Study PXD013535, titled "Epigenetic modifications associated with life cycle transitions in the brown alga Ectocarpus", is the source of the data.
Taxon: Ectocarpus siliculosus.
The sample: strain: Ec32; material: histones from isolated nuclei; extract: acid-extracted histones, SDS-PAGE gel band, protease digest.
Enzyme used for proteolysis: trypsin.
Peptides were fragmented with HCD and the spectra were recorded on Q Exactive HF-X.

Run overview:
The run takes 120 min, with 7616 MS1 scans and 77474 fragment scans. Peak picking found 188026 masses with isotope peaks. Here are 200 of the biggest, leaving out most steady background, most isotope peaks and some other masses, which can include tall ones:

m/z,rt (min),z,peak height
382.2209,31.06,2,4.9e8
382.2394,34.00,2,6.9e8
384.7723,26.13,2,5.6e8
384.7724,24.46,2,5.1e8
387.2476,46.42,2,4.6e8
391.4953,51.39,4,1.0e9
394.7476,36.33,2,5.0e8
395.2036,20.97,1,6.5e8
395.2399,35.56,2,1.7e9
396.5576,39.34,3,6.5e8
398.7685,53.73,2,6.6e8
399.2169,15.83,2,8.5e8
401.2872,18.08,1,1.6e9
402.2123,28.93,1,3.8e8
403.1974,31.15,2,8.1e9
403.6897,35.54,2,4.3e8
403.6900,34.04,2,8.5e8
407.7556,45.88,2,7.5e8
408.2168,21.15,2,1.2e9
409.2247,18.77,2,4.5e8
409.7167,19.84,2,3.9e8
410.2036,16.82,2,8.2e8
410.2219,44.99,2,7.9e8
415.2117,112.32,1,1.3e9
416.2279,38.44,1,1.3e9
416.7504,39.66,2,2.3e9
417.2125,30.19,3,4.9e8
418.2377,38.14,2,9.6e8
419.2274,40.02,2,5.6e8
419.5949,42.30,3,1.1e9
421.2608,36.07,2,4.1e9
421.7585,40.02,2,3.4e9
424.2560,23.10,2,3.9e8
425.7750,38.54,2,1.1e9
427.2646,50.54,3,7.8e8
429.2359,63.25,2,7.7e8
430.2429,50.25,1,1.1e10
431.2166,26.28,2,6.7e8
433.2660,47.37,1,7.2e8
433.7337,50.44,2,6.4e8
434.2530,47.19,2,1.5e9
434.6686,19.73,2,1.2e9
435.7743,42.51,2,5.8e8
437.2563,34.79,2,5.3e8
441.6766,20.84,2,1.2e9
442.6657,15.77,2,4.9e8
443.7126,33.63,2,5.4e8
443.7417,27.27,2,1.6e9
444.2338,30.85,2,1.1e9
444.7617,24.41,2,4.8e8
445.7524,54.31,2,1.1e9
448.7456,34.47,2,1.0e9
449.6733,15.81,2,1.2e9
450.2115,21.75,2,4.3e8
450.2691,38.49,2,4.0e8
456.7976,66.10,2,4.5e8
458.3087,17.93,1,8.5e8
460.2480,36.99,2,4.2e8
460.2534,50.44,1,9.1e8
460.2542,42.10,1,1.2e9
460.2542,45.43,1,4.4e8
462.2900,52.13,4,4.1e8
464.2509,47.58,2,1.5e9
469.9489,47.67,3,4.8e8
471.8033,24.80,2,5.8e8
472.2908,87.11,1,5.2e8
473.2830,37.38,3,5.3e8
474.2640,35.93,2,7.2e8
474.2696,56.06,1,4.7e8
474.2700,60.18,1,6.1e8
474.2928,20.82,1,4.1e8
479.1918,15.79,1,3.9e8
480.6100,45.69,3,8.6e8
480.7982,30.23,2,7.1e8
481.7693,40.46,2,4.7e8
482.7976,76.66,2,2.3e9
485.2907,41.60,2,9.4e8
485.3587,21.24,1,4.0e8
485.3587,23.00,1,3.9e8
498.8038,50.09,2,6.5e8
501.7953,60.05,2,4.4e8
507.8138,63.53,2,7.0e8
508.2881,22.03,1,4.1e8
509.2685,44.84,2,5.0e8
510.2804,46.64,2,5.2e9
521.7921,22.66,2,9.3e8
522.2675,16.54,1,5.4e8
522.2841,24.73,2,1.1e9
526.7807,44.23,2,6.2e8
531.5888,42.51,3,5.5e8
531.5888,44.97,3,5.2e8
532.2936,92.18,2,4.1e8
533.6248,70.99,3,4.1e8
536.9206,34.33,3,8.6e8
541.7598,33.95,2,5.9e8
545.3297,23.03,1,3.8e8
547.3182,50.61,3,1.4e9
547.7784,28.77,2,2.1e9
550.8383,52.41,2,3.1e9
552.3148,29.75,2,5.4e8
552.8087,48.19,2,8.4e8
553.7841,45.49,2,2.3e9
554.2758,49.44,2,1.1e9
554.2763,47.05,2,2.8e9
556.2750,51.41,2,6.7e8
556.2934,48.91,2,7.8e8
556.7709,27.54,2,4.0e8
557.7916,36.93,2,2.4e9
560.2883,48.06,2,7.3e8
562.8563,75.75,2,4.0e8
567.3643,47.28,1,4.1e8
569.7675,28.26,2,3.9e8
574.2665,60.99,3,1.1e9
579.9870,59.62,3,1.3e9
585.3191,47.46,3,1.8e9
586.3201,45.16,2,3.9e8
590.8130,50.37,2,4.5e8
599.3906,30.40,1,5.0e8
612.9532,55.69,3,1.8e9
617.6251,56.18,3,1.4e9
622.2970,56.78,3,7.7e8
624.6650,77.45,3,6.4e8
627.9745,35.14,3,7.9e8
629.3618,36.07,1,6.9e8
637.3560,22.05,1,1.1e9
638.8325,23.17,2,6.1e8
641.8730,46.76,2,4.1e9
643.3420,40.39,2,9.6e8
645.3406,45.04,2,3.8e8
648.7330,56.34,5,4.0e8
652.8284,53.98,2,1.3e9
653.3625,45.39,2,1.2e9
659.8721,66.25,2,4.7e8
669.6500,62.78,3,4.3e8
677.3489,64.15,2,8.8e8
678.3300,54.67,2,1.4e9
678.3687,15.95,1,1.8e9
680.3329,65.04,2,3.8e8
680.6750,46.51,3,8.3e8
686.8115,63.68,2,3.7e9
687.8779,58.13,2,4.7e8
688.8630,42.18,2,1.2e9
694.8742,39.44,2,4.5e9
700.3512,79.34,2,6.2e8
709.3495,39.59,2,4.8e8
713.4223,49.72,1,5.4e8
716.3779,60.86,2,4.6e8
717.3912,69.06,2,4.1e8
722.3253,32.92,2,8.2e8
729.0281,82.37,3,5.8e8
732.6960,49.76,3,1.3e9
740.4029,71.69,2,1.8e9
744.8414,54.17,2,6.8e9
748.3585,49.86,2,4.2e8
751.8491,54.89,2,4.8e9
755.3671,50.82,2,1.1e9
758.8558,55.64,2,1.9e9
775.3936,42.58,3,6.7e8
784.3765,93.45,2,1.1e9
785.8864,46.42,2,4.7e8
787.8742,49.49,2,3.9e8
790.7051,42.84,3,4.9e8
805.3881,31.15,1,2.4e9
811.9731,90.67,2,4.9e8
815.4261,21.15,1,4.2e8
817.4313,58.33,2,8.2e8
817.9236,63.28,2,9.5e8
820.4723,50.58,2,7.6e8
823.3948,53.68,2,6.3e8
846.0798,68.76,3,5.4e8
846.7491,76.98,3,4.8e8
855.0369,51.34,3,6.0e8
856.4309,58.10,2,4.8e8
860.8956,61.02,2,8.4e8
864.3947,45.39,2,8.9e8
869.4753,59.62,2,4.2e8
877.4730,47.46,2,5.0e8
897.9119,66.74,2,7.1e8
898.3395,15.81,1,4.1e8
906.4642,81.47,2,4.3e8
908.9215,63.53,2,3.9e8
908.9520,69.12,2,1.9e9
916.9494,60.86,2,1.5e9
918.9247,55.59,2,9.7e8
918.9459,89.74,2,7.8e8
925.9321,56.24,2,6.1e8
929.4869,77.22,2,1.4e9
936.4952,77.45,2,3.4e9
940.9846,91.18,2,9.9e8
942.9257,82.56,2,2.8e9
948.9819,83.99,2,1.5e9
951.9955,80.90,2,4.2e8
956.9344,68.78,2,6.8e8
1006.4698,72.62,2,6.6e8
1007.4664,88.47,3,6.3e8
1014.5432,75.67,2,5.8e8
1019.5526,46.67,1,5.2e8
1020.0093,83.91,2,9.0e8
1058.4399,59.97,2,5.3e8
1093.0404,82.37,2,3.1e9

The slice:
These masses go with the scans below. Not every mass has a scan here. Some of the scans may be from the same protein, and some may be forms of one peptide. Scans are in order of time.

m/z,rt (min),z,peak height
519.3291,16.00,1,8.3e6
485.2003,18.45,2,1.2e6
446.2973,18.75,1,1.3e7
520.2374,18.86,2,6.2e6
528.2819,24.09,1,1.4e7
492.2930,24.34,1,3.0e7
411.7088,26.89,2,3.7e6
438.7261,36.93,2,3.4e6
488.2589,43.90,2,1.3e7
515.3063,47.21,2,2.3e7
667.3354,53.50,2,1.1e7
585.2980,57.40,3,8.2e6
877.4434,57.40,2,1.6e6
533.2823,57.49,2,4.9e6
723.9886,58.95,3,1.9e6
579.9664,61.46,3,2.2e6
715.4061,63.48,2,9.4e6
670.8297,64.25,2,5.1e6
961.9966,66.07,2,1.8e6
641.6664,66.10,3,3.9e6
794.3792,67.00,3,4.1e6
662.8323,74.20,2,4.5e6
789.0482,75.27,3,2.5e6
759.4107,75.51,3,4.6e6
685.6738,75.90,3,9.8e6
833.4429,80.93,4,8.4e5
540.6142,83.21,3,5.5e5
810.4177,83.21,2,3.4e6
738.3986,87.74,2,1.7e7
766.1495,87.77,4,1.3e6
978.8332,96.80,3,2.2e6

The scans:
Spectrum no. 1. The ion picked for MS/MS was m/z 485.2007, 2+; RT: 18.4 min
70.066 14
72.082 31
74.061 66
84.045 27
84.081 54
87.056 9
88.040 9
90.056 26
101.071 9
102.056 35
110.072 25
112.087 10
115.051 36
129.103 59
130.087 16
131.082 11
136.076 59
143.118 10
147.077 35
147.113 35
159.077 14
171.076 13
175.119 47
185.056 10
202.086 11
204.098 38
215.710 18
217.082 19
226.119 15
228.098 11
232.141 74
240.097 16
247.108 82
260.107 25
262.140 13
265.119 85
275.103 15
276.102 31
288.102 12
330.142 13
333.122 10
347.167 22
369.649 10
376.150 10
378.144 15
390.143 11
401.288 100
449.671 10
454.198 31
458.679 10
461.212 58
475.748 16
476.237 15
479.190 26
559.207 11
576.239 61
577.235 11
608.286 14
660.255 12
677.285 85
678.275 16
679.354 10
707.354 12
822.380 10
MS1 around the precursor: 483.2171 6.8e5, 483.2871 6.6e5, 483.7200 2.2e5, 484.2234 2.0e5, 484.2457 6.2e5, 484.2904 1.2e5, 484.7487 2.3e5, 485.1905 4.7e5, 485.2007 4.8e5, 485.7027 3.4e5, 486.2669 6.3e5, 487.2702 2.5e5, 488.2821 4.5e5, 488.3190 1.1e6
Match: EYTDNDGR
ID confidence: 0.98
Runners-up: none found
Protein: Apyrase family protein (Esi_0055_0091, D7G4A7)
Assignments:
- 74.061: immonium T
- 84.045: immonium E-18
- 87.056: immonium N
- 88.040: immonium D
- 102.056: a1
- 112.087: immonium R-17
- 136.076: immonium Y
- 175.119: y1
- 232.141: y2
- 265.119: a2
- 275.103: b2-18
- 330.142: y3-17
- 347.167: y3
- 376.150: b3-18
- 461.212: y4
- 559.207: y5-17
- 576.239: y5
- 660.255: y6-17
- 677.285: y6

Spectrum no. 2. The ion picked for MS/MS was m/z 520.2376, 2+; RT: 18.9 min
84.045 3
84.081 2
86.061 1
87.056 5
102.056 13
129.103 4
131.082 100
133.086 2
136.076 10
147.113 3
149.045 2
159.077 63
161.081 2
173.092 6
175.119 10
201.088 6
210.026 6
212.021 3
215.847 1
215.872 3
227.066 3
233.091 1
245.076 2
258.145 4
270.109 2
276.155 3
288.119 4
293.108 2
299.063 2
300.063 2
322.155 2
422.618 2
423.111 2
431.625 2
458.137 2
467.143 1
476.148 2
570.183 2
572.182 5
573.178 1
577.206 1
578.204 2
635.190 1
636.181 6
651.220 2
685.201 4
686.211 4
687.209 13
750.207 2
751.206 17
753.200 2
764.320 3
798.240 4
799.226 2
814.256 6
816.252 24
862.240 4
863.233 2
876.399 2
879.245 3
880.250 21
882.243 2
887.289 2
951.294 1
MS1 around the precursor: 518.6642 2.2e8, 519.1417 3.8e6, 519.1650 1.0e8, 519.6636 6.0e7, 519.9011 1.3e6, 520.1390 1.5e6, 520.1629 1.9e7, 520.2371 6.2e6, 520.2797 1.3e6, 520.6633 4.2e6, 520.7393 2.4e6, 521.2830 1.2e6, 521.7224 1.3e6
Match: unassigned

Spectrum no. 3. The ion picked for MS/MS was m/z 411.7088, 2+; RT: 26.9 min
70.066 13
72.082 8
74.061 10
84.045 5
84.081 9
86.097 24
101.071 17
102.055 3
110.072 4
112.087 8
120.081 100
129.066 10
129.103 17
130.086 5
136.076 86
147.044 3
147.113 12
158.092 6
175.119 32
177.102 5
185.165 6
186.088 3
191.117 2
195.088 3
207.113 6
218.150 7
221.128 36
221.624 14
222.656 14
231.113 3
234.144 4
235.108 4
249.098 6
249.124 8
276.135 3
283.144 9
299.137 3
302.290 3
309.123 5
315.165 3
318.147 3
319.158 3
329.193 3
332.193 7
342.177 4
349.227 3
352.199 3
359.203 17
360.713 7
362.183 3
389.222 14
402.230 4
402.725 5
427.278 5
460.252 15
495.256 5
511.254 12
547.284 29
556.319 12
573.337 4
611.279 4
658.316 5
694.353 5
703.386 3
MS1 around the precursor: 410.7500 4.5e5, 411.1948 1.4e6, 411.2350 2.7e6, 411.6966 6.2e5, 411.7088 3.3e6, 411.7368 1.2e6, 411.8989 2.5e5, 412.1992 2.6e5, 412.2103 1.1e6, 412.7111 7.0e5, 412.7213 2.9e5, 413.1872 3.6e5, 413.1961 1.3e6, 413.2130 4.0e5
Match: GAFSTPSR
ID confidence: 0.80
Runners-up: none found
Protein: Apyrase family protein (Esi_0055_0091, D7G4A7), if the peptide is right
Assignments:
- 70.066: immonium P
- 74.061: immonium T
- 101.071: a2
- 112.087: immonium R-17
- 120.081: immonium F
- 129.066: b2
- 158.092: y1-17
- 175.119: y1
- 221.624: y4-18^2
- 276.135: b3
- 342.177: y3-17
- 359.203: y3
- 460.252: y4
- 547.284: y5
- 694.353: y6

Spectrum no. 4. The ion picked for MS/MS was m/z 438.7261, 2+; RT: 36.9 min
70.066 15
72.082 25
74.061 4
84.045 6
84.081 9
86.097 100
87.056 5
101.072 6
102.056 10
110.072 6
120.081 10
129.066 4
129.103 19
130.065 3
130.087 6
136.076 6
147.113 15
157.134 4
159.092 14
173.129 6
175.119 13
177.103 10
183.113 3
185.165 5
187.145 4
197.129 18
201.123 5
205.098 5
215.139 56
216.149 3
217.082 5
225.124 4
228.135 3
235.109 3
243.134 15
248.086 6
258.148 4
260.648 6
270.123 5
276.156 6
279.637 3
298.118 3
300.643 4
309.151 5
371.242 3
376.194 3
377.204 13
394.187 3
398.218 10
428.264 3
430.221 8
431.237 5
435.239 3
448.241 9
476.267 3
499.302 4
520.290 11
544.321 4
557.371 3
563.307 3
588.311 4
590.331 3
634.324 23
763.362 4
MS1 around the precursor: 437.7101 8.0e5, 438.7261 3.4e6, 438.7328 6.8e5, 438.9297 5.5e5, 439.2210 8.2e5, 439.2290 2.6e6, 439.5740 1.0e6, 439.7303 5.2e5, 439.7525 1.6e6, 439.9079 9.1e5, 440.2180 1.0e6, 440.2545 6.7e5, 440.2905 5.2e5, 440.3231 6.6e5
Match: LEWATEK
ID confidence: 0.98
Runners-up: none found
Protein: Apyrase family protein (Esi_0055_0091, D7G4A7)
Assignments:
- 74.061: immonium T
- 84.045: immonium E-18
- 84.081: immonium K-17
- 86.097: immonium L/I
- 102.056: immonium E
- 129.103: y1-18
- 130.087: y1-17
- 147.113: y1
- 159.092: immonium W
- 215.139: a2
- 225.124: b2-18
- 243.134: b2
- 258.148: y2-18
- 276.156: y2
- 309.151: y5-17^2
- 377.204: y3
- 448.241: y4
- 634.324: y5
- 763.362: y6

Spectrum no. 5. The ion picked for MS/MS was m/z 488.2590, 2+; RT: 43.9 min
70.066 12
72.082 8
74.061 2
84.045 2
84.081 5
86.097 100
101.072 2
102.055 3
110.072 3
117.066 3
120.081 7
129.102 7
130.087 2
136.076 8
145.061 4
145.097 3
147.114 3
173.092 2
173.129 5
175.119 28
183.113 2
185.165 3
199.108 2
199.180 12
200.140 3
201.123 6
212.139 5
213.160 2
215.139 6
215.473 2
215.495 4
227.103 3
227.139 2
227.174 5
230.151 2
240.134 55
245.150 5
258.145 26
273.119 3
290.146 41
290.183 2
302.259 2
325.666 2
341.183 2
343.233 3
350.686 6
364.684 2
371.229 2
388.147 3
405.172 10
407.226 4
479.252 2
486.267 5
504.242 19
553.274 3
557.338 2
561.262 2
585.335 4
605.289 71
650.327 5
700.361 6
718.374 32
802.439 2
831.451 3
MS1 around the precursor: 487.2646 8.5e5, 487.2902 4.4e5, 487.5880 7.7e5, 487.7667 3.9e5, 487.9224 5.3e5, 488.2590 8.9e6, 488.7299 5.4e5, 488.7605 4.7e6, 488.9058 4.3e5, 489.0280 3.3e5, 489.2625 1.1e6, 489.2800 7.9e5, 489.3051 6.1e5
Match: GSLLTVDDR
ID confidence: 0.99
Runners-up: none found
Protein: Apyrase family protein (Esi_0055_0091, D7G4A7)
Assignments:
- 72.082: immonium V
- 74.061: immonium T
- 86.097: immonium L/I
- 117.066: a2
- 145.061: b2
- 173.129: int(SL-28)
- 175.119: y1
- 183.113: int(SL-18)
- 199.180: int(LL-28)
- 201.123: int(SL)
- 215.139: int(LT)
- 227.174: int(LL)
- 230.151: a3
- 240.134: b3-18
- 258.145: b3
- 273.119: y2-17
- 290.146: y2
- 343.233: a4
- 350.686: y6-18^2
- 371.229: b4
- 388.147: y3-17
- 405.172: y3
- 407.226: y7-18^2
- 479.252: precursor-18^2
- 504.242: y4
- 605.289: y5
- 700.361: y6-18
- 718.374: y6
- 831.451: y7

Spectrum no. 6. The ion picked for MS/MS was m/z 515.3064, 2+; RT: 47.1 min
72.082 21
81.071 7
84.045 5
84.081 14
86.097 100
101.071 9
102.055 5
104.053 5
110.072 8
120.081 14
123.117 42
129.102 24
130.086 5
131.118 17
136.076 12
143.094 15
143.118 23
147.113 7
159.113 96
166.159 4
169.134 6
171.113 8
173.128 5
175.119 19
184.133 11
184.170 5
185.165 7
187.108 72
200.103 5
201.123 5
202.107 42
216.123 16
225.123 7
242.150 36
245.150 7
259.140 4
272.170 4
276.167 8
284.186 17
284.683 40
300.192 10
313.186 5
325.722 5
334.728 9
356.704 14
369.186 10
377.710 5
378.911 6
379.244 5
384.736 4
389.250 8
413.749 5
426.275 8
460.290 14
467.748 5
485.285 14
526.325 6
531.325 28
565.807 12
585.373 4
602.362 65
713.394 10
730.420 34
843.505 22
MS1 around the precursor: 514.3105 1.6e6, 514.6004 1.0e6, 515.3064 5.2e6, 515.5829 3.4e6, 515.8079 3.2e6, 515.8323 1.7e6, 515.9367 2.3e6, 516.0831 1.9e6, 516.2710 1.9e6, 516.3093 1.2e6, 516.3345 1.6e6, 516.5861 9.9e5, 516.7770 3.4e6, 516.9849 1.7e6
Match: SVLQAAALTR
ID confidence: 0.99
Runners-up: none found
Protein: Apyrase family protein (Esi_0055_0091, D7G4A7)
Assignments:
- 72.082: immonium V
- 84.045: immonium Q-17
- 86.097: immonium L/I
- 101.071: immonium Q
- 159.113: a2
- 175.119: y1
- 187.108: b2
- 200.103: int(QA)
- 242.150: int(LQ)
- 259.140: y2-17
- 276.167: y2
- 300.192: b3
- 313.186: int(LQA)
- 389.250: y3
- 460.290: y4
- 531.325: y5
- 602.362: y6
- 713.394: y7-17
- 730.420: y7
- 843.505: y8

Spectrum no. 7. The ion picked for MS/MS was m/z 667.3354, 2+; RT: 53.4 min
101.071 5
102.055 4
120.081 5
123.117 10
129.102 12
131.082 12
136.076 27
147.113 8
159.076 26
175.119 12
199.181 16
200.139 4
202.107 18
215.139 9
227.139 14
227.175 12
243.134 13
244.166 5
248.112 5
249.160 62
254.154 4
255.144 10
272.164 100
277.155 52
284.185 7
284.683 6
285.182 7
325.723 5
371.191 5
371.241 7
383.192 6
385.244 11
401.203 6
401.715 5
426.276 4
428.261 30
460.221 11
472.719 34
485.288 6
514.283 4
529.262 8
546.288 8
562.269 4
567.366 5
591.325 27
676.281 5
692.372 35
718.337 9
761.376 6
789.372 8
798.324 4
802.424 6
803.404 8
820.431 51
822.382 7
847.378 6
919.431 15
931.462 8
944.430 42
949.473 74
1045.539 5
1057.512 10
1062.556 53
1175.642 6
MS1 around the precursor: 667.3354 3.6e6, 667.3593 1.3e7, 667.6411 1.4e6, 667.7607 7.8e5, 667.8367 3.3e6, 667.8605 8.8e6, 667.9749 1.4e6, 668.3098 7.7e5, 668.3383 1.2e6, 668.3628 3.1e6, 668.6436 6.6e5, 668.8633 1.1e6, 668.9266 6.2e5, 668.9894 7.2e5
Match: YILPEGDGNLDK
ID confidence: 0.99
Runners-up: none found
Protein: Apyrase family protein (Esi_0055_0091, D7G4A7)
Assignments:
- 102.055: immonium E
- 129.102: y1-18
- 136.076: immonium Y
- 147.113: y1
- 249.160: a2
- 277.155: b2
- 472.719: y9^2
- 529.262: y10^2
- 546.288: y5
- 718.337: y7
- 847.378: y8
- 944.430: y9
- 1057.512: y10
Another precursor seems to contribute: SAILEQTYGVPR (2+, m/z 667.36): b2 159.076, y1 175.119, y3 371.241, b4 385.244, y4 428.261, y5 591.325, y6 692.372, y7 820.431, y8 949.473, y9 1062.556, y10 1175.642

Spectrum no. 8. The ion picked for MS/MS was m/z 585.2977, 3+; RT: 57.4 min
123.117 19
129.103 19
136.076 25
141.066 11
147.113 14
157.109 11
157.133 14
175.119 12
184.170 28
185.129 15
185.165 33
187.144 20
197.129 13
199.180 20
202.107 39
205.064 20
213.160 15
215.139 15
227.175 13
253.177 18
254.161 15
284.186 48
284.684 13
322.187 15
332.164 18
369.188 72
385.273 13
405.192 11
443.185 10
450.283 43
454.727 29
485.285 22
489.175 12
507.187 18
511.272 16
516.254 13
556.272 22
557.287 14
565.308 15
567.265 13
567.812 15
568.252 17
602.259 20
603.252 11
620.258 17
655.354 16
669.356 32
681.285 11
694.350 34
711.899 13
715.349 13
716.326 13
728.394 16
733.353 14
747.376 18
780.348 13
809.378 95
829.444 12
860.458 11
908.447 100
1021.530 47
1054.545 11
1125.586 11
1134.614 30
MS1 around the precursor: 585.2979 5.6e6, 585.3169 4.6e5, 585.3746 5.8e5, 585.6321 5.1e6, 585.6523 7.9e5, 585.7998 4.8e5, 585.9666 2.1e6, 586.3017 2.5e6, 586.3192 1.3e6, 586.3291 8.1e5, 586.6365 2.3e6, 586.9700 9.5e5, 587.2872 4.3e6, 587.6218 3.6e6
Match: M(ox)GSNTILIVDEDFRK
ID confidence: 0.99
Runners-up: none found
Protein: Apyrase family protein (Esi_0055_0091, D7G4A7)
Assignments:
- 129.103: y1-18
- 141.066: b2-64
- 147.113: y1
- 185.165: int(IV-28)
- 187.144: int(TI-28)
- 197.129: int(TI-18)
- 199.180: int(IL-28)
- 205.064: b2
- 213.160: int(IV)
- 215.139: int(TI)
- 227.175: int(IL)
- 405.192: y6^2
- 450.283: y3
- 454.727: y7^2
- 489.175: b5-18
- 507.187: b5
- 511.272: y8^2
- 556.272: b6-64
- 565.308: y4
- 567.812: y9^2
- 602.259: b6-18
- 669.356: b7-64
- 694.350: y5
- 715.349: b7-18
- 716.326: b7-17
- 733.353: b7
- 809.378: y6
- 908.447: y7
- 1021.530: y8
- 1125.586: b11-64
- 1134.614: y9

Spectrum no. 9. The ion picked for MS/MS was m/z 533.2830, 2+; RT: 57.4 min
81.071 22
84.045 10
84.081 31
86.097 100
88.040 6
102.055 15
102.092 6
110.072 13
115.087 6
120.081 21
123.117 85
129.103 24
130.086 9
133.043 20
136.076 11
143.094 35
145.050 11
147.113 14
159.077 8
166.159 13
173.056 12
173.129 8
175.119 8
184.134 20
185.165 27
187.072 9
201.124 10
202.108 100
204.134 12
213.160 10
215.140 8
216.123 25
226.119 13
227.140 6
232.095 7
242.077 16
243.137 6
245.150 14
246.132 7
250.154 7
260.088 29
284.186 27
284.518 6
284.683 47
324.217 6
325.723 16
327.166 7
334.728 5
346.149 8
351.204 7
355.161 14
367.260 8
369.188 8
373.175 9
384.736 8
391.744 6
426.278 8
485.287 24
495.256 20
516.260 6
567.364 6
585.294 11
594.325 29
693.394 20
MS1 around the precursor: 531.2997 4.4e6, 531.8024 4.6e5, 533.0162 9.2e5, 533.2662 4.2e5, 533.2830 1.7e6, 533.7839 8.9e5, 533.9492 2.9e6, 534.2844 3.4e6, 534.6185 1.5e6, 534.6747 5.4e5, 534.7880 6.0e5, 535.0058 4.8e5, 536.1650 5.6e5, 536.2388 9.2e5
Match: DGSLVVGSFGK
ID confidence: 0.99
Runners-up: none found
Protein: Apyrase family protein (Esi_0055_0091, D7G4A7)
Assignments:
- 84.081: immonium K-17
- 86.097: immonium L/I
- 88.040: a1
- 120.081: immonium F
- 129.103: y1-18
- 130.086: y1-17
- 147.113: y1
- 173.056: b2
- 204.134: y2
- 232.095: a3
- 242.077: b3-18
- 260.088: b3
- 351.204: y3
- 355.161: b4-18
- 373.175: b4
- 495.256: y5
- 594.325: y6
- 693.394: y7

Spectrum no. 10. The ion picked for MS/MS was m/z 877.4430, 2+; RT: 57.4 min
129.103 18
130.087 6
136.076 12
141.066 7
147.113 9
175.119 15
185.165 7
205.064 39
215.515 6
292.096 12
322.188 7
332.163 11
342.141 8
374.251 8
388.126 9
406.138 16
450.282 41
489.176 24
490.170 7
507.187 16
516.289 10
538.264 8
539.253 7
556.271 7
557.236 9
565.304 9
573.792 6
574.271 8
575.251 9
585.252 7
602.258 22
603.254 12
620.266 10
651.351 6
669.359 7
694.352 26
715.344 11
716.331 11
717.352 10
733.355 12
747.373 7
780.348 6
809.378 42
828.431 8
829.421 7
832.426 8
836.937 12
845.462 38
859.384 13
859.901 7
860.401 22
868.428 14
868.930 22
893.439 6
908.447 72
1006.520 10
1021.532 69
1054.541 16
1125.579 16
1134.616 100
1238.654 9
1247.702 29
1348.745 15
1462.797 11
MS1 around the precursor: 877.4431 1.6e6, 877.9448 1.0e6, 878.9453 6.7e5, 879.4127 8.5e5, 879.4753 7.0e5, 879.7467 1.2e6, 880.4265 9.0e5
The same neutral mass as scan 8, at another charge and at about the same time. The peaks in common include scan 8's y1, y3, y4, y5, y6, y7, y8 and y9.
Match: M(ox)GSNTILIVDEDFRK
ID confidence: 0.99
Runners-up: none found
Protein: Apyrase family protein (Esi_0055_0091, D7G4A7)
Assignments:
- 129.103: y1-18
- 130.087: y1-17
- 141.066: b2-64
- 147.113: y1
- 205.064: b2
- 292.096: b3
- 342.141: b4-64
- 388.126: b4-18
- 406.138: b4
- 450.282: y3
- 489.176: b5-18
- 507.187: b5
- 556.271: b6-64
- 565.304: y4
- 602.258: b6-18
- 620.266: b6
- 669.359: b7-64
- 694.352: y5
- 715.344: b7-18
- 716.331: b7-17
- 733.355: b7
- 809.378: y6
- 828.431: b8-18
- 829.421: b8-17
- 868.930: precursor-17^2
- 908.447: y7
- 1021.532: y8
- 1125.579: b11-64
- 1134.616: y9
- 1247.702: y10
- 1348.745: y11
- 1462.797: y12

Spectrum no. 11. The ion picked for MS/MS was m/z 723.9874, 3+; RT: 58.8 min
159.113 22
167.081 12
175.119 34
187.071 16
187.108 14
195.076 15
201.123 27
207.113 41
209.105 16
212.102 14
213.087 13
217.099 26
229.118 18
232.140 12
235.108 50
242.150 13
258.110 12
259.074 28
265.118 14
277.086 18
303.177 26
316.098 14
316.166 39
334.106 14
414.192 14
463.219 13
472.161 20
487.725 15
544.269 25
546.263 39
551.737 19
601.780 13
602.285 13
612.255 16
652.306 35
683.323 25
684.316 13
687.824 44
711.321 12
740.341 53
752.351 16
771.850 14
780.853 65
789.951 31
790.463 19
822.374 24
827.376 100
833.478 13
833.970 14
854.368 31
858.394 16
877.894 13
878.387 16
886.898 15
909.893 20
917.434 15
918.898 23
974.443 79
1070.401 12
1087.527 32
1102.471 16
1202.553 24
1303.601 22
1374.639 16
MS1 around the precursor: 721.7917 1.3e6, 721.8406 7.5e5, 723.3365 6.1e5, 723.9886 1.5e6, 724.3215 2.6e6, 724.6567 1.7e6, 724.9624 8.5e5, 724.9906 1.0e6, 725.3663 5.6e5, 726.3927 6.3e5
Match: FSVEM(ox)GEATDLFSGHNEAGR
ID confidence: 0.99
Runners-up: none found
Protein: Apyrase family protein (Esi_0055_0091, D7G4A7)
Assignments:
- 159.113: int(SV-28)
- 175.119: y1
- 187.071: int(GE)
- 187.108: int(SV)
- 201.123: int(VE-28)
- 207.113: a2
- 217.099: b2-18
- 229.118: int(VE)
- 232.140: y2
- 235.108: b2
- 258.110: int(GEA)
- 259.074: int(EM(ox)-18)
- 265.118: y5-17^2
- 277.086: int(EM(ox))
- 303.177: y3
- 316.098: int(EM(ox)G-18)
- 316.166: b3-18
- 334.106: int(EM(ox)G)
- 414.192: y8^2
- 463.219: b4
- 487.725: y9^2
- 544.269: y10^2
- 546.263: y5
- 601.780: y11^2
- 602.285: y11^2 isotope
- 652.306: y12^2
- 683.323: y6
- 687.824: y13^2
- 740.341: y7
- 752.351: y14^2
- 771.850: y15-18^2
- 780.853: y15^2
- 822.374: y16-64^2
- 827.376: y8
- 854.368: y16^2
- 886.898: y17-64^2
- 909.893: y17-18^2
- 918.898: y17^2
- 974.443: y9
- 1087.527: y10
- 1202.553: y11
- 1303.601: y12
- 1374.639: y13

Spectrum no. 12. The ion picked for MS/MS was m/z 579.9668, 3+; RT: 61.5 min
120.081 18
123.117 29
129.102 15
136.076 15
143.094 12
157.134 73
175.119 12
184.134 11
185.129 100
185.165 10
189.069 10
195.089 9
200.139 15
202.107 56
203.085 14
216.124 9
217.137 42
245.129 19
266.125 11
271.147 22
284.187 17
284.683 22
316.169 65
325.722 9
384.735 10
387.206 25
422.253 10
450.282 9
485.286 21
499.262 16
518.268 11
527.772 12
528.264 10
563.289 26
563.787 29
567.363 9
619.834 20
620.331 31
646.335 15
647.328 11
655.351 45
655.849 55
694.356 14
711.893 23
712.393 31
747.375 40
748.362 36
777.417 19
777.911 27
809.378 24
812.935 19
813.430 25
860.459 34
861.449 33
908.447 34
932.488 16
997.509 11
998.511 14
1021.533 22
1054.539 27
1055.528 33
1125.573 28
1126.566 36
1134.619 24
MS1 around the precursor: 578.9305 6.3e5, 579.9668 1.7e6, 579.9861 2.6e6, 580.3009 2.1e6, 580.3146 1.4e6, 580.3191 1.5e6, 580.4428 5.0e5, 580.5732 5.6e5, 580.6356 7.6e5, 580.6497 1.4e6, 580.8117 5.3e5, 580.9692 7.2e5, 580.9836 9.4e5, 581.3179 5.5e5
Compared with scan 8, the neutral mass is about 15.99 Da lighter. The peaks in common include that scan's y3, y5, y6, y7, y8 and y9. Moved by the same mass: scan 8's b2 to 189.069.
Match: MGSNTILIVDEDFRK
ID confidence: 0.90
Runners-up: none found
Protein: Apyrase family protein (Esi_0055_0091, D7G4A7)
Assignments:
- 120.081: immonium F
- 129.102: y1-18
- 189.069: b2
- 450.282: y3
- 694.356: y5
- 809.378: y6
- 908.447: y7
- 1021.533: y8
- 1134.619: y9
Another precursor seems to contribute: IAMLAIAGHLTQQNTR (3+, m/z 579.99): y1 175.119, b2 185.129, b3 316.169, y4 518.268, y6 747.375, y7 860.459, y9 1054.539, y10 1125.573

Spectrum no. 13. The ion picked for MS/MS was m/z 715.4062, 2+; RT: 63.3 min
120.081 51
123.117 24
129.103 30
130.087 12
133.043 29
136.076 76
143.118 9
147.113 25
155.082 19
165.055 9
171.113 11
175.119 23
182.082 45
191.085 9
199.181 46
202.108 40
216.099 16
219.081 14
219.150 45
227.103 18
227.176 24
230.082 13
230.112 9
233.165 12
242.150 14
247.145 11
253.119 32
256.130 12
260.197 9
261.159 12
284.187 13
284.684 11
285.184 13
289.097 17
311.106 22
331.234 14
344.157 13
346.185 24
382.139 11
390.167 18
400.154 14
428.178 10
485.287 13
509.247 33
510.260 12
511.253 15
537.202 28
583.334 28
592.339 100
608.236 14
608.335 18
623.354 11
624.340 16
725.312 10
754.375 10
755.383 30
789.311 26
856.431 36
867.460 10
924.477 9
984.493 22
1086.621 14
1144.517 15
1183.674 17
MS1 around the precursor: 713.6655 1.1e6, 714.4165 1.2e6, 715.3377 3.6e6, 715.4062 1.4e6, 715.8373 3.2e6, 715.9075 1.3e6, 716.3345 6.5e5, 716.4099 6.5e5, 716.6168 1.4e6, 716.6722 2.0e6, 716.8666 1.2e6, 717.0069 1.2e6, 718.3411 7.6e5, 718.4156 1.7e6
Match: FVPGTGDQVVVALK
ID confidence: 0.90
Runners-up: none found
Protein: Apyrase family protein (Esi_0055_0091, D7G4A7)
Assignments:
- 120.081: immonium F
- 129.103: y1-18
- 130.087: y1-17
- 147.113: y1
- 216.099: int(GTG)
- 219.150: a2
- 247.145: b2
- 256.130: int(PGT)
- 260.197: y2
- 331.234: y3
- 428.178: int(PGTGD)
- 583.334: y12-18^2
- 592.339: y12^2
- 1086.621: y11
- 1183.674: y12

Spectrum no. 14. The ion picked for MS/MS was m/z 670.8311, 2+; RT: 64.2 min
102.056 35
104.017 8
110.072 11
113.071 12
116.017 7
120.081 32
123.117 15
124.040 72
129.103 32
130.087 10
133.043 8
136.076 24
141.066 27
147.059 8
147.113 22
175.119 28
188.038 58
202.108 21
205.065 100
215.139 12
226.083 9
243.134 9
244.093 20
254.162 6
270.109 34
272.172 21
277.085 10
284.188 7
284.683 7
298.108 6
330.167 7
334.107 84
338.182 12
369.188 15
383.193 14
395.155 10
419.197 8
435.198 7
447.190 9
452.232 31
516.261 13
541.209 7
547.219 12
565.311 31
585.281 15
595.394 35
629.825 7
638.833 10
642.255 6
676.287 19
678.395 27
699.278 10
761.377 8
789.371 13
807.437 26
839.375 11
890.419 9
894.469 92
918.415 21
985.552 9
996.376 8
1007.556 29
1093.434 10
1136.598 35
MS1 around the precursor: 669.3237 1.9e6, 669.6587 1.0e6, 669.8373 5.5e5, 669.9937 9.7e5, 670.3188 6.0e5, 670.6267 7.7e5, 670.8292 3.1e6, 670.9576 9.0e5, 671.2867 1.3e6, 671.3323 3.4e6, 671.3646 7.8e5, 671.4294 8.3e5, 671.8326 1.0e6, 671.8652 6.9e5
Match: GM(ox)ELSELINYR
ID confidence: 0.99
Runners-up: none found
Protein: Apyrase family protein (Esi_0055_0091, D7G4A7)
Assignments:
- 102.056: immonium E
- 136.076: immonium Y
- 141.066: b2-64
- 175.119: y1
- 205.065: b2
- 215.139: int(EL-28)
- 243.134: int(EL)
- 270.109: b3-64
- 277.085: int(M(ox)E)
- 330.167: int(ELS)
- 334.107: b3
- 338.182: y2
- 383.193: b4-64
- 419.197: a4
- 435.198: y3-17
- 447.190: b4
- 565.311: y4
- 638.833: precursor-64^2
- 678.395: y5
- 807.437: y6
- 894.469: y7
- 1007.556: y8
- 1136.598: y9

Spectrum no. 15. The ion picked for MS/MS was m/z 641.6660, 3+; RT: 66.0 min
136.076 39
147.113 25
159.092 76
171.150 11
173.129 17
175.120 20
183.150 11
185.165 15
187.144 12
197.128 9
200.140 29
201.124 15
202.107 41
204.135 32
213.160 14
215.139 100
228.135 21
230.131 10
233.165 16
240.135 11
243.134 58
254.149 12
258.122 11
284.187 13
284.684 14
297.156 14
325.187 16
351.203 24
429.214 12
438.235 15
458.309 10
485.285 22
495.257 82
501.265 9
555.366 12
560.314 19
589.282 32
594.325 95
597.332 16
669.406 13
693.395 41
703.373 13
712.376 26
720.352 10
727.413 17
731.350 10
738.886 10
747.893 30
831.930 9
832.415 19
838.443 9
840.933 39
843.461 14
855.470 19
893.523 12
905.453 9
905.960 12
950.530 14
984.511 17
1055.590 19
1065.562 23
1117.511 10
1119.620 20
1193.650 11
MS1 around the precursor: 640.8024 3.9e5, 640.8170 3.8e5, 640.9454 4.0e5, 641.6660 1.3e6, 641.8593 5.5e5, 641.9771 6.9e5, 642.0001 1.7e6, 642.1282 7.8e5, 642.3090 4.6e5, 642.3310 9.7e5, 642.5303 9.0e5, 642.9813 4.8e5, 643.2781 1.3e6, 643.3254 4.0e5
Against scan 9, the neutral mass is about 857.42 Da heavier. Shared peaks include scan 9's y1, y2, y3, y5, y6 and y7. Moved by the same mass: scan 9's b3 to 1117.511 (b10 here).
Match: LEWATEKDGSLVVGSFGK
ID confidence: 0.99
Runners-up: none found
Protein: Apyrase family protein (Esi_0055_0091, D7G4A7)
Assignments:
- 147.113: y1
- 159.092: immonium W
- 173.129: int(SL-28)
- 185.165: int(LV-28)
- 201.124: int(SL)
- 204.135: y2
- 213.160: int(LV)
- 215.139: a2
- 230.131: int(WA-28)
- 243.134: b2
- 258.122: int(WA)
- 351.203: y3
- 429.214: b3
- 438.235: y4
- 495.257: y5
- 594.325: y6
- 597.332: y12^2
- 693.395: y7
- 703.373: y14-18^2
- 712.376: y14^2
- 738.886: y15-18^2
- 747.893: y15^2
- 831.930: y16-18^2
- 832.415: y16-17^2
- 840.933: y16^2
- 905.453: y17^2
- 905.960: y17^2 isotope
- 950.530: y10
- 1065.562: y11
- 1117.511: b10
- 1193.650: y12

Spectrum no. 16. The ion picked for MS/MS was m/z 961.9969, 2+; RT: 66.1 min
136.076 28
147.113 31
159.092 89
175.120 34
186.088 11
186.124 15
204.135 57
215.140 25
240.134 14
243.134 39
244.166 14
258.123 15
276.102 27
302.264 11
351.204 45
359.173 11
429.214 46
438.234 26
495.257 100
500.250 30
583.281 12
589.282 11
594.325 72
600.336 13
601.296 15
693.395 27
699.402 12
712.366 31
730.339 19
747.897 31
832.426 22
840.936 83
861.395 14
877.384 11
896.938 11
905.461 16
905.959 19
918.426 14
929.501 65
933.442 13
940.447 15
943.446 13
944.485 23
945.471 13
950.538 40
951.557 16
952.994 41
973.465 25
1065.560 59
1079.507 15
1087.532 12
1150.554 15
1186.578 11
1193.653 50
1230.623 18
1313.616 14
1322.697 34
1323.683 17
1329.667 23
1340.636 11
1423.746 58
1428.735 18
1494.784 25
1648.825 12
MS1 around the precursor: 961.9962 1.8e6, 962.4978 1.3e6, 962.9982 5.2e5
Same neutral mass as scan 15, in a different charge state and at about the same time. Shared peaks include scan 15's y6, y7, y10, y11, y12, y15^2, y16^2 and y17^2.
Match: LEWATEKDGSLVVGSFGK
ID confidence: 0.99
Runners-up: none found
Protein: Apyrase family protein (Esi_0055_0091, D7G4A7)
Assignments:
- 147.113: y1
- 159.092: immonium W
- 186.124: y2-18
- 204.135: y2
- 215.140: a2
- 243.134: b2
- 258.123: int(WA)
- 351.204: y3
- 359.173: int(WAT)
- 429.214: b3
- 438.234: y4
- 495.257: y5
- 500.250: b4
- 594.325: y6
- 601.296: b5
- 693.395: y7
- 730.339: b6
- 747.897: y15^2
- 832.426: y16-17^2
- 840.936: y16^2
- 896.938: y17-17^2
- 905.461: y17^2
- 905.959: y17^2 isotope
- 945.471: a8
- 950.538: y10
- 952.994: precursor-18^2
- 973.465: b8
- 1065.560: y11
- 1193.653: y12
- 1322.697: y13
- 1329.667: b12
- 1423.746: y14
- 1428.735: b13
- 1494.784: y15

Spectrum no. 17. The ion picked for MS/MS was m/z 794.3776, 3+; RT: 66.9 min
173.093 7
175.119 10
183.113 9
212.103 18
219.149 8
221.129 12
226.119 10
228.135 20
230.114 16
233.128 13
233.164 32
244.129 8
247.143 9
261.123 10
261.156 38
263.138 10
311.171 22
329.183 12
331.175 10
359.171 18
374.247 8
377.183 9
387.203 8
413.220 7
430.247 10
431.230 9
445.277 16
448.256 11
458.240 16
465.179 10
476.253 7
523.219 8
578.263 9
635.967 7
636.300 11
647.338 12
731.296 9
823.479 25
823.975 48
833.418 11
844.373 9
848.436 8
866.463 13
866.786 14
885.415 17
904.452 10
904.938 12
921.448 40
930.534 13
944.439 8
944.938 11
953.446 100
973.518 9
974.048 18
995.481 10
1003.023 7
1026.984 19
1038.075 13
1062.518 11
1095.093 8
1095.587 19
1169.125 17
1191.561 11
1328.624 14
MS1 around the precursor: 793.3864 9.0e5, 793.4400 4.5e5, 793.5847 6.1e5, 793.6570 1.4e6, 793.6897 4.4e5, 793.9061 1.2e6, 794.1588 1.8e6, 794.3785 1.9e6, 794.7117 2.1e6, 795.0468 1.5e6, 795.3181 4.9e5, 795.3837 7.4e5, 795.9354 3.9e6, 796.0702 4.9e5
Match: VGATFPGYM(ox)IHESAAWSDALNK
ID confidence: 0.99
Runners-up: none found
Protein: Apyrase family protein (Esi_0055_0091, D7G4A7)
Assignments:
- 212.103: int(GAT-18)
- 228.135: b3
- 230.114: int(GAT)
- 244.129: y2-17
- 261.156: y2
- 311.171: b4-18
- 329.183: b4
- 377.183: int(GATF)
- 445.277: y4
- 448.256: a5
- 458.240: b5-18
- 465.179: int(PGYM(ox))
- 476.253: b5
- 578.263: int(PGYM(ox)I)
- 647.338: y6
- 833.418: y7
- 904.452: y8
- 921.448: y17-64^2
- 944.439: y17-18^2
- 944.938: y17-17^2
- 953.446: y17^2
- 1026.984: y18^2
- 1062.518: y10
- 1191.561: y11
- 1328.624: y12

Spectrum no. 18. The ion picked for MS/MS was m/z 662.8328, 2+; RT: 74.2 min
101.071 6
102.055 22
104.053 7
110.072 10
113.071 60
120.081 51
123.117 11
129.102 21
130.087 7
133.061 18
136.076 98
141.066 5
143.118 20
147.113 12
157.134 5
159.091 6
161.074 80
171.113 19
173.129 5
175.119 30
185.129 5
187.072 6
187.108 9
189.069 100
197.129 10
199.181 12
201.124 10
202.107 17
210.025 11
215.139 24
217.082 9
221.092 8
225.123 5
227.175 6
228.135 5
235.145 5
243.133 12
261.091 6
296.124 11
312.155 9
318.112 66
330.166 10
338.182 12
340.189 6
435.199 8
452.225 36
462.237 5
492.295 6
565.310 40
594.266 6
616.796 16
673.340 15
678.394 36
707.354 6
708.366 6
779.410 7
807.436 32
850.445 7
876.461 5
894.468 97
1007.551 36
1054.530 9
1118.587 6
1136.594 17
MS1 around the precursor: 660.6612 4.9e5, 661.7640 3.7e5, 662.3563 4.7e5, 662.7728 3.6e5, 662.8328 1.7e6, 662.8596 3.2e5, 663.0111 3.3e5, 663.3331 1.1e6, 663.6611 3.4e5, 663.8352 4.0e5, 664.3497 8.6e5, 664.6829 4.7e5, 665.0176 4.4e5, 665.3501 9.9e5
Against scan 14, this peptide measures about 16.00 Da lighter. The peaks in common include that scan's y1, y2, y4, y5, y6, y7, y8 and y9. Moved by the same mass: scan 14's b2 to 189.069, b3 to 318.112.
Match: GMELSELINYR
ID confidence: 0.99
Runners-up: none found
Protein: Apyrase family protein (Esi_0055_0091, D7G4A7)
Assignments:
- 102.055: immonium E
- 104.053: immonium M
- 136.076: immonium Y
- 161.074: a2
- 173.129: int(LS-28)
- 175.119: y1
- 189.069: b2
- 199.181: int(LI-28)
- 201.124: int(LS)
- 215.139: int(EL-28)
- 217.082: int(SE)
- 225.123: int(EL-18)
- 227.175: int(LI)
- 228.135: int(IN)
- 243.133: int(EL)
- 261.091: int(ME)
- 312.155: int(ELS-18)
- 318.112: b3
- 330.166: int(ELS)
- 338.182: y2
- 435.199: y3-17
- 452.225: y3
- 565.310: y4
- 678.394: y5
- 807.436: y6
- 876.461: y7-18
- 894.468: y7
- 1007.551: y8
- 1118.587: y9-18
- 1136.594: y9

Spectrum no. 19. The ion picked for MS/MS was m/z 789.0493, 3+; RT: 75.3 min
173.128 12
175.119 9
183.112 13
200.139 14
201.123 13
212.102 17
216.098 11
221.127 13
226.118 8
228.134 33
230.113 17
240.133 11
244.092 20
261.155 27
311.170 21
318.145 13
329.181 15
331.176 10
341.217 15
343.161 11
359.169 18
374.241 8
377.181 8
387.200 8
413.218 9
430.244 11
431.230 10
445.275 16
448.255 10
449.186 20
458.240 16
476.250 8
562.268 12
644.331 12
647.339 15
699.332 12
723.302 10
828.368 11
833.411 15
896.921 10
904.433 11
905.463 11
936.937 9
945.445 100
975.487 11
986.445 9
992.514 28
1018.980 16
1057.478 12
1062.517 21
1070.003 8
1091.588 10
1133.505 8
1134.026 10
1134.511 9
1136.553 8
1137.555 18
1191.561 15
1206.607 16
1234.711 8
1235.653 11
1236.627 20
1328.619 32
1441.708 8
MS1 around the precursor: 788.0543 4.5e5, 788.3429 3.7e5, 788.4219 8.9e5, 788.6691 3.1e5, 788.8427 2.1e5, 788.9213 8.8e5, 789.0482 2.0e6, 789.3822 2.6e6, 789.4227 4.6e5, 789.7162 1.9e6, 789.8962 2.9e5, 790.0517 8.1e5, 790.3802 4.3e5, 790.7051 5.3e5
Against scan 17, the neutral mass is about 15.98 Da lighter. Recurring here: scan 17's b5, y2, y4, y6, y7, y10, y11 and y12. Moved by the same mass, divided by the ion's charge: that scan's y17^2 to 945.445, y18^2 to 1018.980.
Match: VGATFPGYMIHESAAWSDALNK
ID confidence: 0.99
Runners-up: none found
Protein: Apyrase family protein (Esi_0055_0091, D7G4A7)
Assignments:
- 200.139: a3
- 212.102: int(GAT-18)
- 228.134: b3
- 230.113: int(GAT)
- 261.155: y2
- 311.170: b4-18
- 318.145: int(PGY)
- 329.181: b4
- 374.241: y3
- 377.181: int(GATF)
- 445.275: y4
- 448.255: a5
- 449.186: int(PGYM)
- 458.240: b5-18
- 476.250: b5
- 562.268: int(PGYMI)
- 647.339: y6
- 833.411: y7
- 896.921: y16^2
- 936.937: y17-17^2
- 945.445: y17^2
- 975.487: y9
- 1018.980: y18^2
- 1062.517: y10
- 1191.561: y11
- 1328.619: y12
- 1441.708: y13

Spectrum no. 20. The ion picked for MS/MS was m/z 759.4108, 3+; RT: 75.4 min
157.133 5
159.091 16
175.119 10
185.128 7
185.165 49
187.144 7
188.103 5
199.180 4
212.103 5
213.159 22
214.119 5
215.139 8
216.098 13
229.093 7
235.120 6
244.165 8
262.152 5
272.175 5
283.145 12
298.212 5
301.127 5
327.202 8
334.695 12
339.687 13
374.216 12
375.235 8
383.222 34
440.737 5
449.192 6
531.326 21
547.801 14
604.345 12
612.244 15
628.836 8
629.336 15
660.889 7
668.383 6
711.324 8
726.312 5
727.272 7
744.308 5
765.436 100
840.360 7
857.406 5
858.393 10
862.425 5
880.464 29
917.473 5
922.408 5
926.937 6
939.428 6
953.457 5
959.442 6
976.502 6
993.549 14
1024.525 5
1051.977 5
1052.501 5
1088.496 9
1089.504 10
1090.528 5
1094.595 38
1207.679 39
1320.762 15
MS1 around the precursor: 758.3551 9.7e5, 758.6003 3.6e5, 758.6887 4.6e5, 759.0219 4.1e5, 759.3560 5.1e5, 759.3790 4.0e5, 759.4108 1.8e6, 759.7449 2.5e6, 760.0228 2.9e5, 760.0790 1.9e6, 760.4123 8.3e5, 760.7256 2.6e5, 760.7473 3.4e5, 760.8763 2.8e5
Match: IVNTNNNWIITIDPHGVISR
ID confidence: 0.99
Runners-up: none found
Protein: Apyrase family protein (Esi_0055_0091, D7G4A7)
Assignments:
- 159.091: immonium W
- 175.119: y1
- 185.165: a2
- 187.144: int(IT-28)
- 188.103: int(NT-28)
- 213.159: b2
- 214.119: int(VN)
- 215.139: int(IT)
- 216.098: int(NT)
- 229.093: int(NN)
- 235.120: int(PH)
- 262.152: y2
- 301.127: int(NW)
- 327.202: b3
- 334.695: y6^2
- 374.216: y7-18^2
- 375.235: y3
- 383.222: y7^2
- 440.737: y8^2
- 531.326: y5
- 547.801: y10^2
- 604.345: y11^2
- 660.889: y12^2
- 668.383: y6
- 765.436: y7
- 880.464: y8
- 939.428: b8-17
- 993.549: y9
- 1094.595: y10
- 1207.679: y11
- 1320.762: y12

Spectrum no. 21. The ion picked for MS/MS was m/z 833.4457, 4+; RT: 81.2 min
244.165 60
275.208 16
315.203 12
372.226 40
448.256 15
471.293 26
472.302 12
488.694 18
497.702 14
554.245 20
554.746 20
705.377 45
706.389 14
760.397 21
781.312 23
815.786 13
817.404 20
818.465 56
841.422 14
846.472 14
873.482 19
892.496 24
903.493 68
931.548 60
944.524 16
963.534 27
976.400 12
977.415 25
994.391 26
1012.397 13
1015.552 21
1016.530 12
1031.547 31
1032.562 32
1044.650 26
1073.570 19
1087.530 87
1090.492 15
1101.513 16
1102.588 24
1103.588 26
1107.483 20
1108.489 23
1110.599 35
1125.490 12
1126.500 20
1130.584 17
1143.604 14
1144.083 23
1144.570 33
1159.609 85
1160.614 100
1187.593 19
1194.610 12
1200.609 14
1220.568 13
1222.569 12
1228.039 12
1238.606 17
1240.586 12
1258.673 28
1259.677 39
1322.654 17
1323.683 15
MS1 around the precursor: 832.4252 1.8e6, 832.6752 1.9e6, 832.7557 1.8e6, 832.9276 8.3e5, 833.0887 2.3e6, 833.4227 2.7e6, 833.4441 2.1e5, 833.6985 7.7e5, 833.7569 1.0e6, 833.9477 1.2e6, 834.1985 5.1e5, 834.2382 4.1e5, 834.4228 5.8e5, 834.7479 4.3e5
Match: LRGSTASSLAEGGPFKPDTWDILLISDLDKK
ID confidence: 0.90
Runners-up: none found
Protein: Apyrase family protein (Esi_0055_0091, D7G4A7)
Assignments:
- 275.208: y2
- 372.226: y3-18
- 705.377: y6
- 760.397: b8
- 818.465: y7
- 873.482: b9
- 931.548: y8
- 944.524: b10
- 1015.552: y17-17^2
- 1044.650: y9
- 1073.570: b11
- 1087.530: b21^2
- 1102.588: a12
- 1103.588: a12 isotope
- 1130.584: b12
- 1144.083: b22^2
- 1159.609: a13
- 1160.614: a13 isotope
- 1187.593: b13
- 1200.609: b23^2

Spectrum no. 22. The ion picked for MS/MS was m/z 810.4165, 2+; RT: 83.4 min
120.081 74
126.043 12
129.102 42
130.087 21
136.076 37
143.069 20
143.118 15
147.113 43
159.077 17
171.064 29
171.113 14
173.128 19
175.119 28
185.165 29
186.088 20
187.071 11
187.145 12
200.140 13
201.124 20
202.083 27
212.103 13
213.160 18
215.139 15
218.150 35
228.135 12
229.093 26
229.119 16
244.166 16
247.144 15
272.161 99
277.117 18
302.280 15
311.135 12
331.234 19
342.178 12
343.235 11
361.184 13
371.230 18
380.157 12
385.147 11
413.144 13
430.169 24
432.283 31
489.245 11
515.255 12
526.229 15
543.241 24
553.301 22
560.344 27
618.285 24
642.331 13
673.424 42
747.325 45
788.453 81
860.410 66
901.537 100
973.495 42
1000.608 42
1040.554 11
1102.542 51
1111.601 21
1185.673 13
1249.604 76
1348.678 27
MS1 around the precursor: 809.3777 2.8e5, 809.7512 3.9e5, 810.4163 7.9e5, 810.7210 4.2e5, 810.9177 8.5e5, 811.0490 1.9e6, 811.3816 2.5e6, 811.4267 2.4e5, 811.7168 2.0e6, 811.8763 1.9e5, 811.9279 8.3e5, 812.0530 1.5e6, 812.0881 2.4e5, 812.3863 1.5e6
Match: TGIVFEILEEQGER
ID confidence: 0.99
Runners-up: none found
Protein: Apyrase family protein (Esi_0055_0091, D7G4A7)
Assignments:
- 120.081: immonium F
- 159.077: b2
- 175.119: y1
- 244.166: a3
- 272.161: b3
- 343.235: a4
- 361.184: y3
- 371.230: b4
- 489.245: y4
- 618.285: y5
- 747.325: y6
- 860.410: y7
- 973.495: y8
- 1102.542: y9
- 1249.604: y10
- 1348.678: y11

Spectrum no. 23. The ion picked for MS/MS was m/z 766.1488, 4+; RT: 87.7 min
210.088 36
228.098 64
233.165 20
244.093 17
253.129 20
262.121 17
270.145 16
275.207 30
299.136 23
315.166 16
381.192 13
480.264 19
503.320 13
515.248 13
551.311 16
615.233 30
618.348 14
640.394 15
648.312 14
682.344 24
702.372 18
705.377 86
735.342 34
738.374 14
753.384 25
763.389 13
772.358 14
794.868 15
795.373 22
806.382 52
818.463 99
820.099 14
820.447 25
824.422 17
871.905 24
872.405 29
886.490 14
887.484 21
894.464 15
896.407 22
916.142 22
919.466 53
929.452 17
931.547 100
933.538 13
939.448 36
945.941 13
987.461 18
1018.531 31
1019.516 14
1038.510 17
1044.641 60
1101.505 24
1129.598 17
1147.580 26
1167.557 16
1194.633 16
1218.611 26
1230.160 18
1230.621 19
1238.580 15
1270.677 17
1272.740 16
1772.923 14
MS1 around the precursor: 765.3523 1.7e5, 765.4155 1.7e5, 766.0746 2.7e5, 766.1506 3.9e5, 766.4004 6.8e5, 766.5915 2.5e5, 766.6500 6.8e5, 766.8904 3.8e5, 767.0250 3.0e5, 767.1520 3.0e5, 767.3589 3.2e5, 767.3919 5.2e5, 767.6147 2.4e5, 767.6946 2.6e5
Compared with scan 21, the neutral mass is about 269.19 Da lighter. Shared peaks include that scan's y2, y6, y7, y8 and y9.
Match: GSTASSLAEGGPFKPDTWDILLISDLDKK
ID confidence: 0.90
Runners-up: none found
Protein: Apyrase family protein (Esi_0055_0091, D7G4A7)
Assignments:
- 228.098: b3-18
- 244.093: int(EGG)
- 275.207: y2
- 299.136: b4-18
- 503.320: y4
- 618.348: y5
- 705.377: y6
- 818.463: y7
- 820.099: y22^3
- 886.490: y15^2
- 931.547: y8
- 1044.641: y9
- 1129.598: y20^2
- 1272.740: y11
Another precursor seems to contribute: SNIAEVLASALC(cam)ER (2+, m/z 766.89): b3 315.166, b5 515.248, y5 648.312, y6 735.342, y7 806.382, y8 919.466, y9 1018.531, y10 1147.580, y11 1218.611

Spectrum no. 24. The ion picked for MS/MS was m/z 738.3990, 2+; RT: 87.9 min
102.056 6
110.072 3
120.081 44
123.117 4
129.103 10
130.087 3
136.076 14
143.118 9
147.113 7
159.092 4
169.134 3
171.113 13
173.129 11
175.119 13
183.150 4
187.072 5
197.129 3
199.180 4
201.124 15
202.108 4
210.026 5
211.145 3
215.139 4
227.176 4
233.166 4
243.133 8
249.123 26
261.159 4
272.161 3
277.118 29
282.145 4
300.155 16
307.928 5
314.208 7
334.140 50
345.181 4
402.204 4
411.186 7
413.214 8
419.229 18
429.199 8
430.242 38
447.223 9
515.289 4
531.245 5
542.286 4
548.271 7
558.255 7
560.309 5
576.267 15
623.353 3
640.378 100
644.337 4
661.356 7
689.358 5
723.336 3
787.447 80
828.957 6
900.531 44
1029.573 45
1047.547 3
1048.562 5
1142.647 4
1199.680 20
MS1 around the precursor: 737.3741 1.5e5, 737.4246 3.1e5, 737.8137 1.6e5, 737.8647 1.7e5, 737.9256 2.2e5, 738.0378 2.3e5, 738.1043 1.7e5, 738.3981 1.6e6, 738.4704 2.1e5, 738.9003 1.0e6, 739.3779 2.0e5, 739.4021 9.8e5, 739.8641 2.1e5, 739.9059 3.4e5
Match: FEGLEIFPIPASR
ID confidence: 0.99
Runners-up: none found
Protein: Apyrase family protein (Esi_0055_0091, D7G4A7)
Assignments:
- 102.056: immonium E
- 120.081: immonium F
- 143.118: int(GL-28)
- 171.113: int(GL)
- 175.119: y1
- 183.150: int(PI-28)
- 187.072: int(EG)
- 211.145: int(PI)
- 215.139: int(LE-28)
- 233.166: int(IF-28)
- 243.133: int(LE)
- 249.123: a2
- 261.159: int(IF)
- 277.118: b2
- 282.145: int(EGL-18)
- 300.155: int(EGL)
- 334.140: b3
- 413.214: y4-17
- 419.229: a4
- 429.199: int(EGLE)
- 430.242: y4
- 447.223: b4
- 515.289: y9^2
- 548.271: a5
- 558.255: b5-18
- 576.267: b5
- 623.353: y6-17
- 640.378: y6
- 661.356: a6
- 689.358: b6
- 787.447: y7
- 900.531: y8
- 1029.573: y9
- 1199.680: y11

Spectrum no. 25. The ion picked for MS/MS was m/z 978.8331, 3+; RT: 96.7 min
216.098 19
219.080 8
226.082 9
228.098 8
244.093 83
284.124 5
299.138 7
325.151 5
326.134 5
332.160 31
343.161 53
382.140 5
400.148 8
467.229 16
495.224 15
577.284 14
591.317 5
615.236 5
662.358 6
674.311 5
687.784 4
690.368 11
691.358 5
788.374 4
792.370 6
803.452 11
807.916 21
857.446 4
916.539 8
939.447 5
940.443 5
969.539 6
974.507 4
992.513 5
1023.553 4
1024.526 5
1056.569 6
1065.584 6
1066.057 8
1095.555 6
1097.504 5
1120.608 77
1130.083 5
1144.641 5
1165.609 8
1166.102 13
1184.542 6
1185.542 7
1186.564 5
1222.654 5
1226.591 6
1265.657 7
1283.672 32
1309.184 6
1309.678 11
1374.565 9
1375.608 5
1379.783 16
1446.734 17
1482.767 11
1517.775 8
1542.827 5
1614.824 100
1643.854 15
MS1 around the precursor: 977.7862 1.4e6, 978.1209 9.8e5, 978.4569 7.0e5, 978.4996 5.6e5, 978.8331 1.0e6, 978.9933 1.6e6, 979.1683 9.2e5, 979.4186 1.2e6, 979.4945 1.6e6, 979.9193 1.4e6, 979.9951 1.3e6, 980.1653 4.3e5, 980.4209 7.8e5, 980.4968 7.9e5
Match: GSTASSLAEGGPFKPDTWDILLISDLDK as its M+1 isotope
ID confidence: 0.90
Runners-up: none found
Protein: Apyrase family protein (Esi_0055_0091, D7G4A7)
Assignments:
- 228.098: b3-18
- 299.138: b4-18
- 577.284: y5
- 690.368: y6
- 803.452: y7
- 916.539: y8
- 1130.083: y20^2
- 1144.641: y10
- 1165.609: y21^2
- 1166.102: y21^2 isotope
- 1265.657: y23^2
- 1309.184: y24^2
- 1309.678: y24^2 isotope
- 1643.854: y14

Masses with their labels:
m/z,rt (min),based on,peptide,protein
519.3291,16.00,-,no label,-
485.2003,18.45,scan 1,EYTDNDGR,Apyrase family protein (D7G4A7)
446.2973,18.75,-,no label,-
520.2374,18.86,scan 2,no label,-
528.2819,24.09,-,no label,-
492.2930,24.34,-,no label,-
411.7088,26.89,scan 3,GAFSTPSR (uncertain),"Apyrase family protein (D7G4A7), if the peptide is right"
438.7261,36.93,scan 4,LEWATEK,Apyrase family protein (D7G4A7)
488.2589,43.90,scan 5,GSLLTVDDR,Apyrase family protein (D7G4A7)
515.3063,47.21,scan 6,SVLQAAALTR,Apyrase family protein (D7G4A7)
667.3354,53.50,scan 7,YILPEGDGNLDK,Apyrase family protein (D7G4A7)
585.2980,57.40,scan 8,M(ox)GSNTILIVDEDFRK,Apyrase family protein (D7G4A7)
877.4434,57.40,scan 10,M(ox)GSNTILIVDEDFRK,Apyrase family protein (D7G4A7)
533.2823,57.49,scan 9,DGSLVVGSFGK,Apyrase family protein (D7G4A7)
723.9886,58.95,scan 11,FSVEM(ox)GEATDLFSGHNEAGR,Apyrase family protein (D7G4A7)
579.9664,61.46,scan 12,MGSNTILIVDEDFRK,Apyrase family protein (D7G4A7)
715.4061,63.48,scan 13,FVPGTGDQVVVALK,Apyrase family protein (D7G4A7)
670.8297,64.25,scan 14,GM(ox)ELSELINYR,Apyrase family protein (D7G4A7)
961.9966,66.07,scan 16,LEWATEKDGSLVVGSFGK,Apyrase family protein (D7G4A7)
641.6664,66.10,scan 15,LEWATEKDGSLVVGSFGK,Apyrase family protein (D7G4A7)
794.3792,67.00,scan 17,VGATFPGYM(ox)IHESAAWSDALNK,Apyrase family protein (D7G4A7)
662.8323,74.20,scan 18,GMELSELINYR,Apyrase family protein (D7G4A7)
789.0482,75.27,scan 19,VGATFPGYMIHESAAWSDALNK,Apyrase family protein (D7G4A7)
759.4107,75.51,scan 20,IVNTNNNWIITIDPHGVISR,Apyrase family protein (D7G4A7)
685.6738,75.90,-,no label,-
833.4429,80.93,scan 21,LRGSTASSLAEGGPFKPDTWDILLISDLDKK,Apyrase family protein (D7G4A7)
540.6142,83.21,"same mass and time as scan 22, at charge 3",TGIVFEILEEQGER,Apyrase family protein (D7G4A7)
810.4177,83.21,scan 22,TGIVFEILEEQGER,Apyrase family protein (D7G4A7)
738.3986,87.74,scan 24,FEGLEIFPIPASR,Apyrase family protein (D7G4A7)
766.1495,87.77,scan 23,GSTASSLAEGGPFKPDTWDILLISDLDKK,Apyrase family protein (D7G4A7)
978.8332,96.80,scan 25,GSTASSLAEGGPFKPDTWDILLISDLDK as its M+1 isotope,Apyrase family protein (D7G4A7)

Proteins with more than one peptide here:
- Scans 1, 4, 5, 6, 7, 8, 9, 10, 11, 12, 13, 14, 15, 16, 17, 18, 19, 20, 21, 22, 23, 24 and 25: 18 peptides of Apyrase family protein (Esi_0055_0091, D7G4A7). These scans cover residues 62-92, 104-113, 120-173, 179-190, 194-239, 253-274, 295-309, 329-342 and 378-390 of its 401 residues. Scan 3 may belong here too.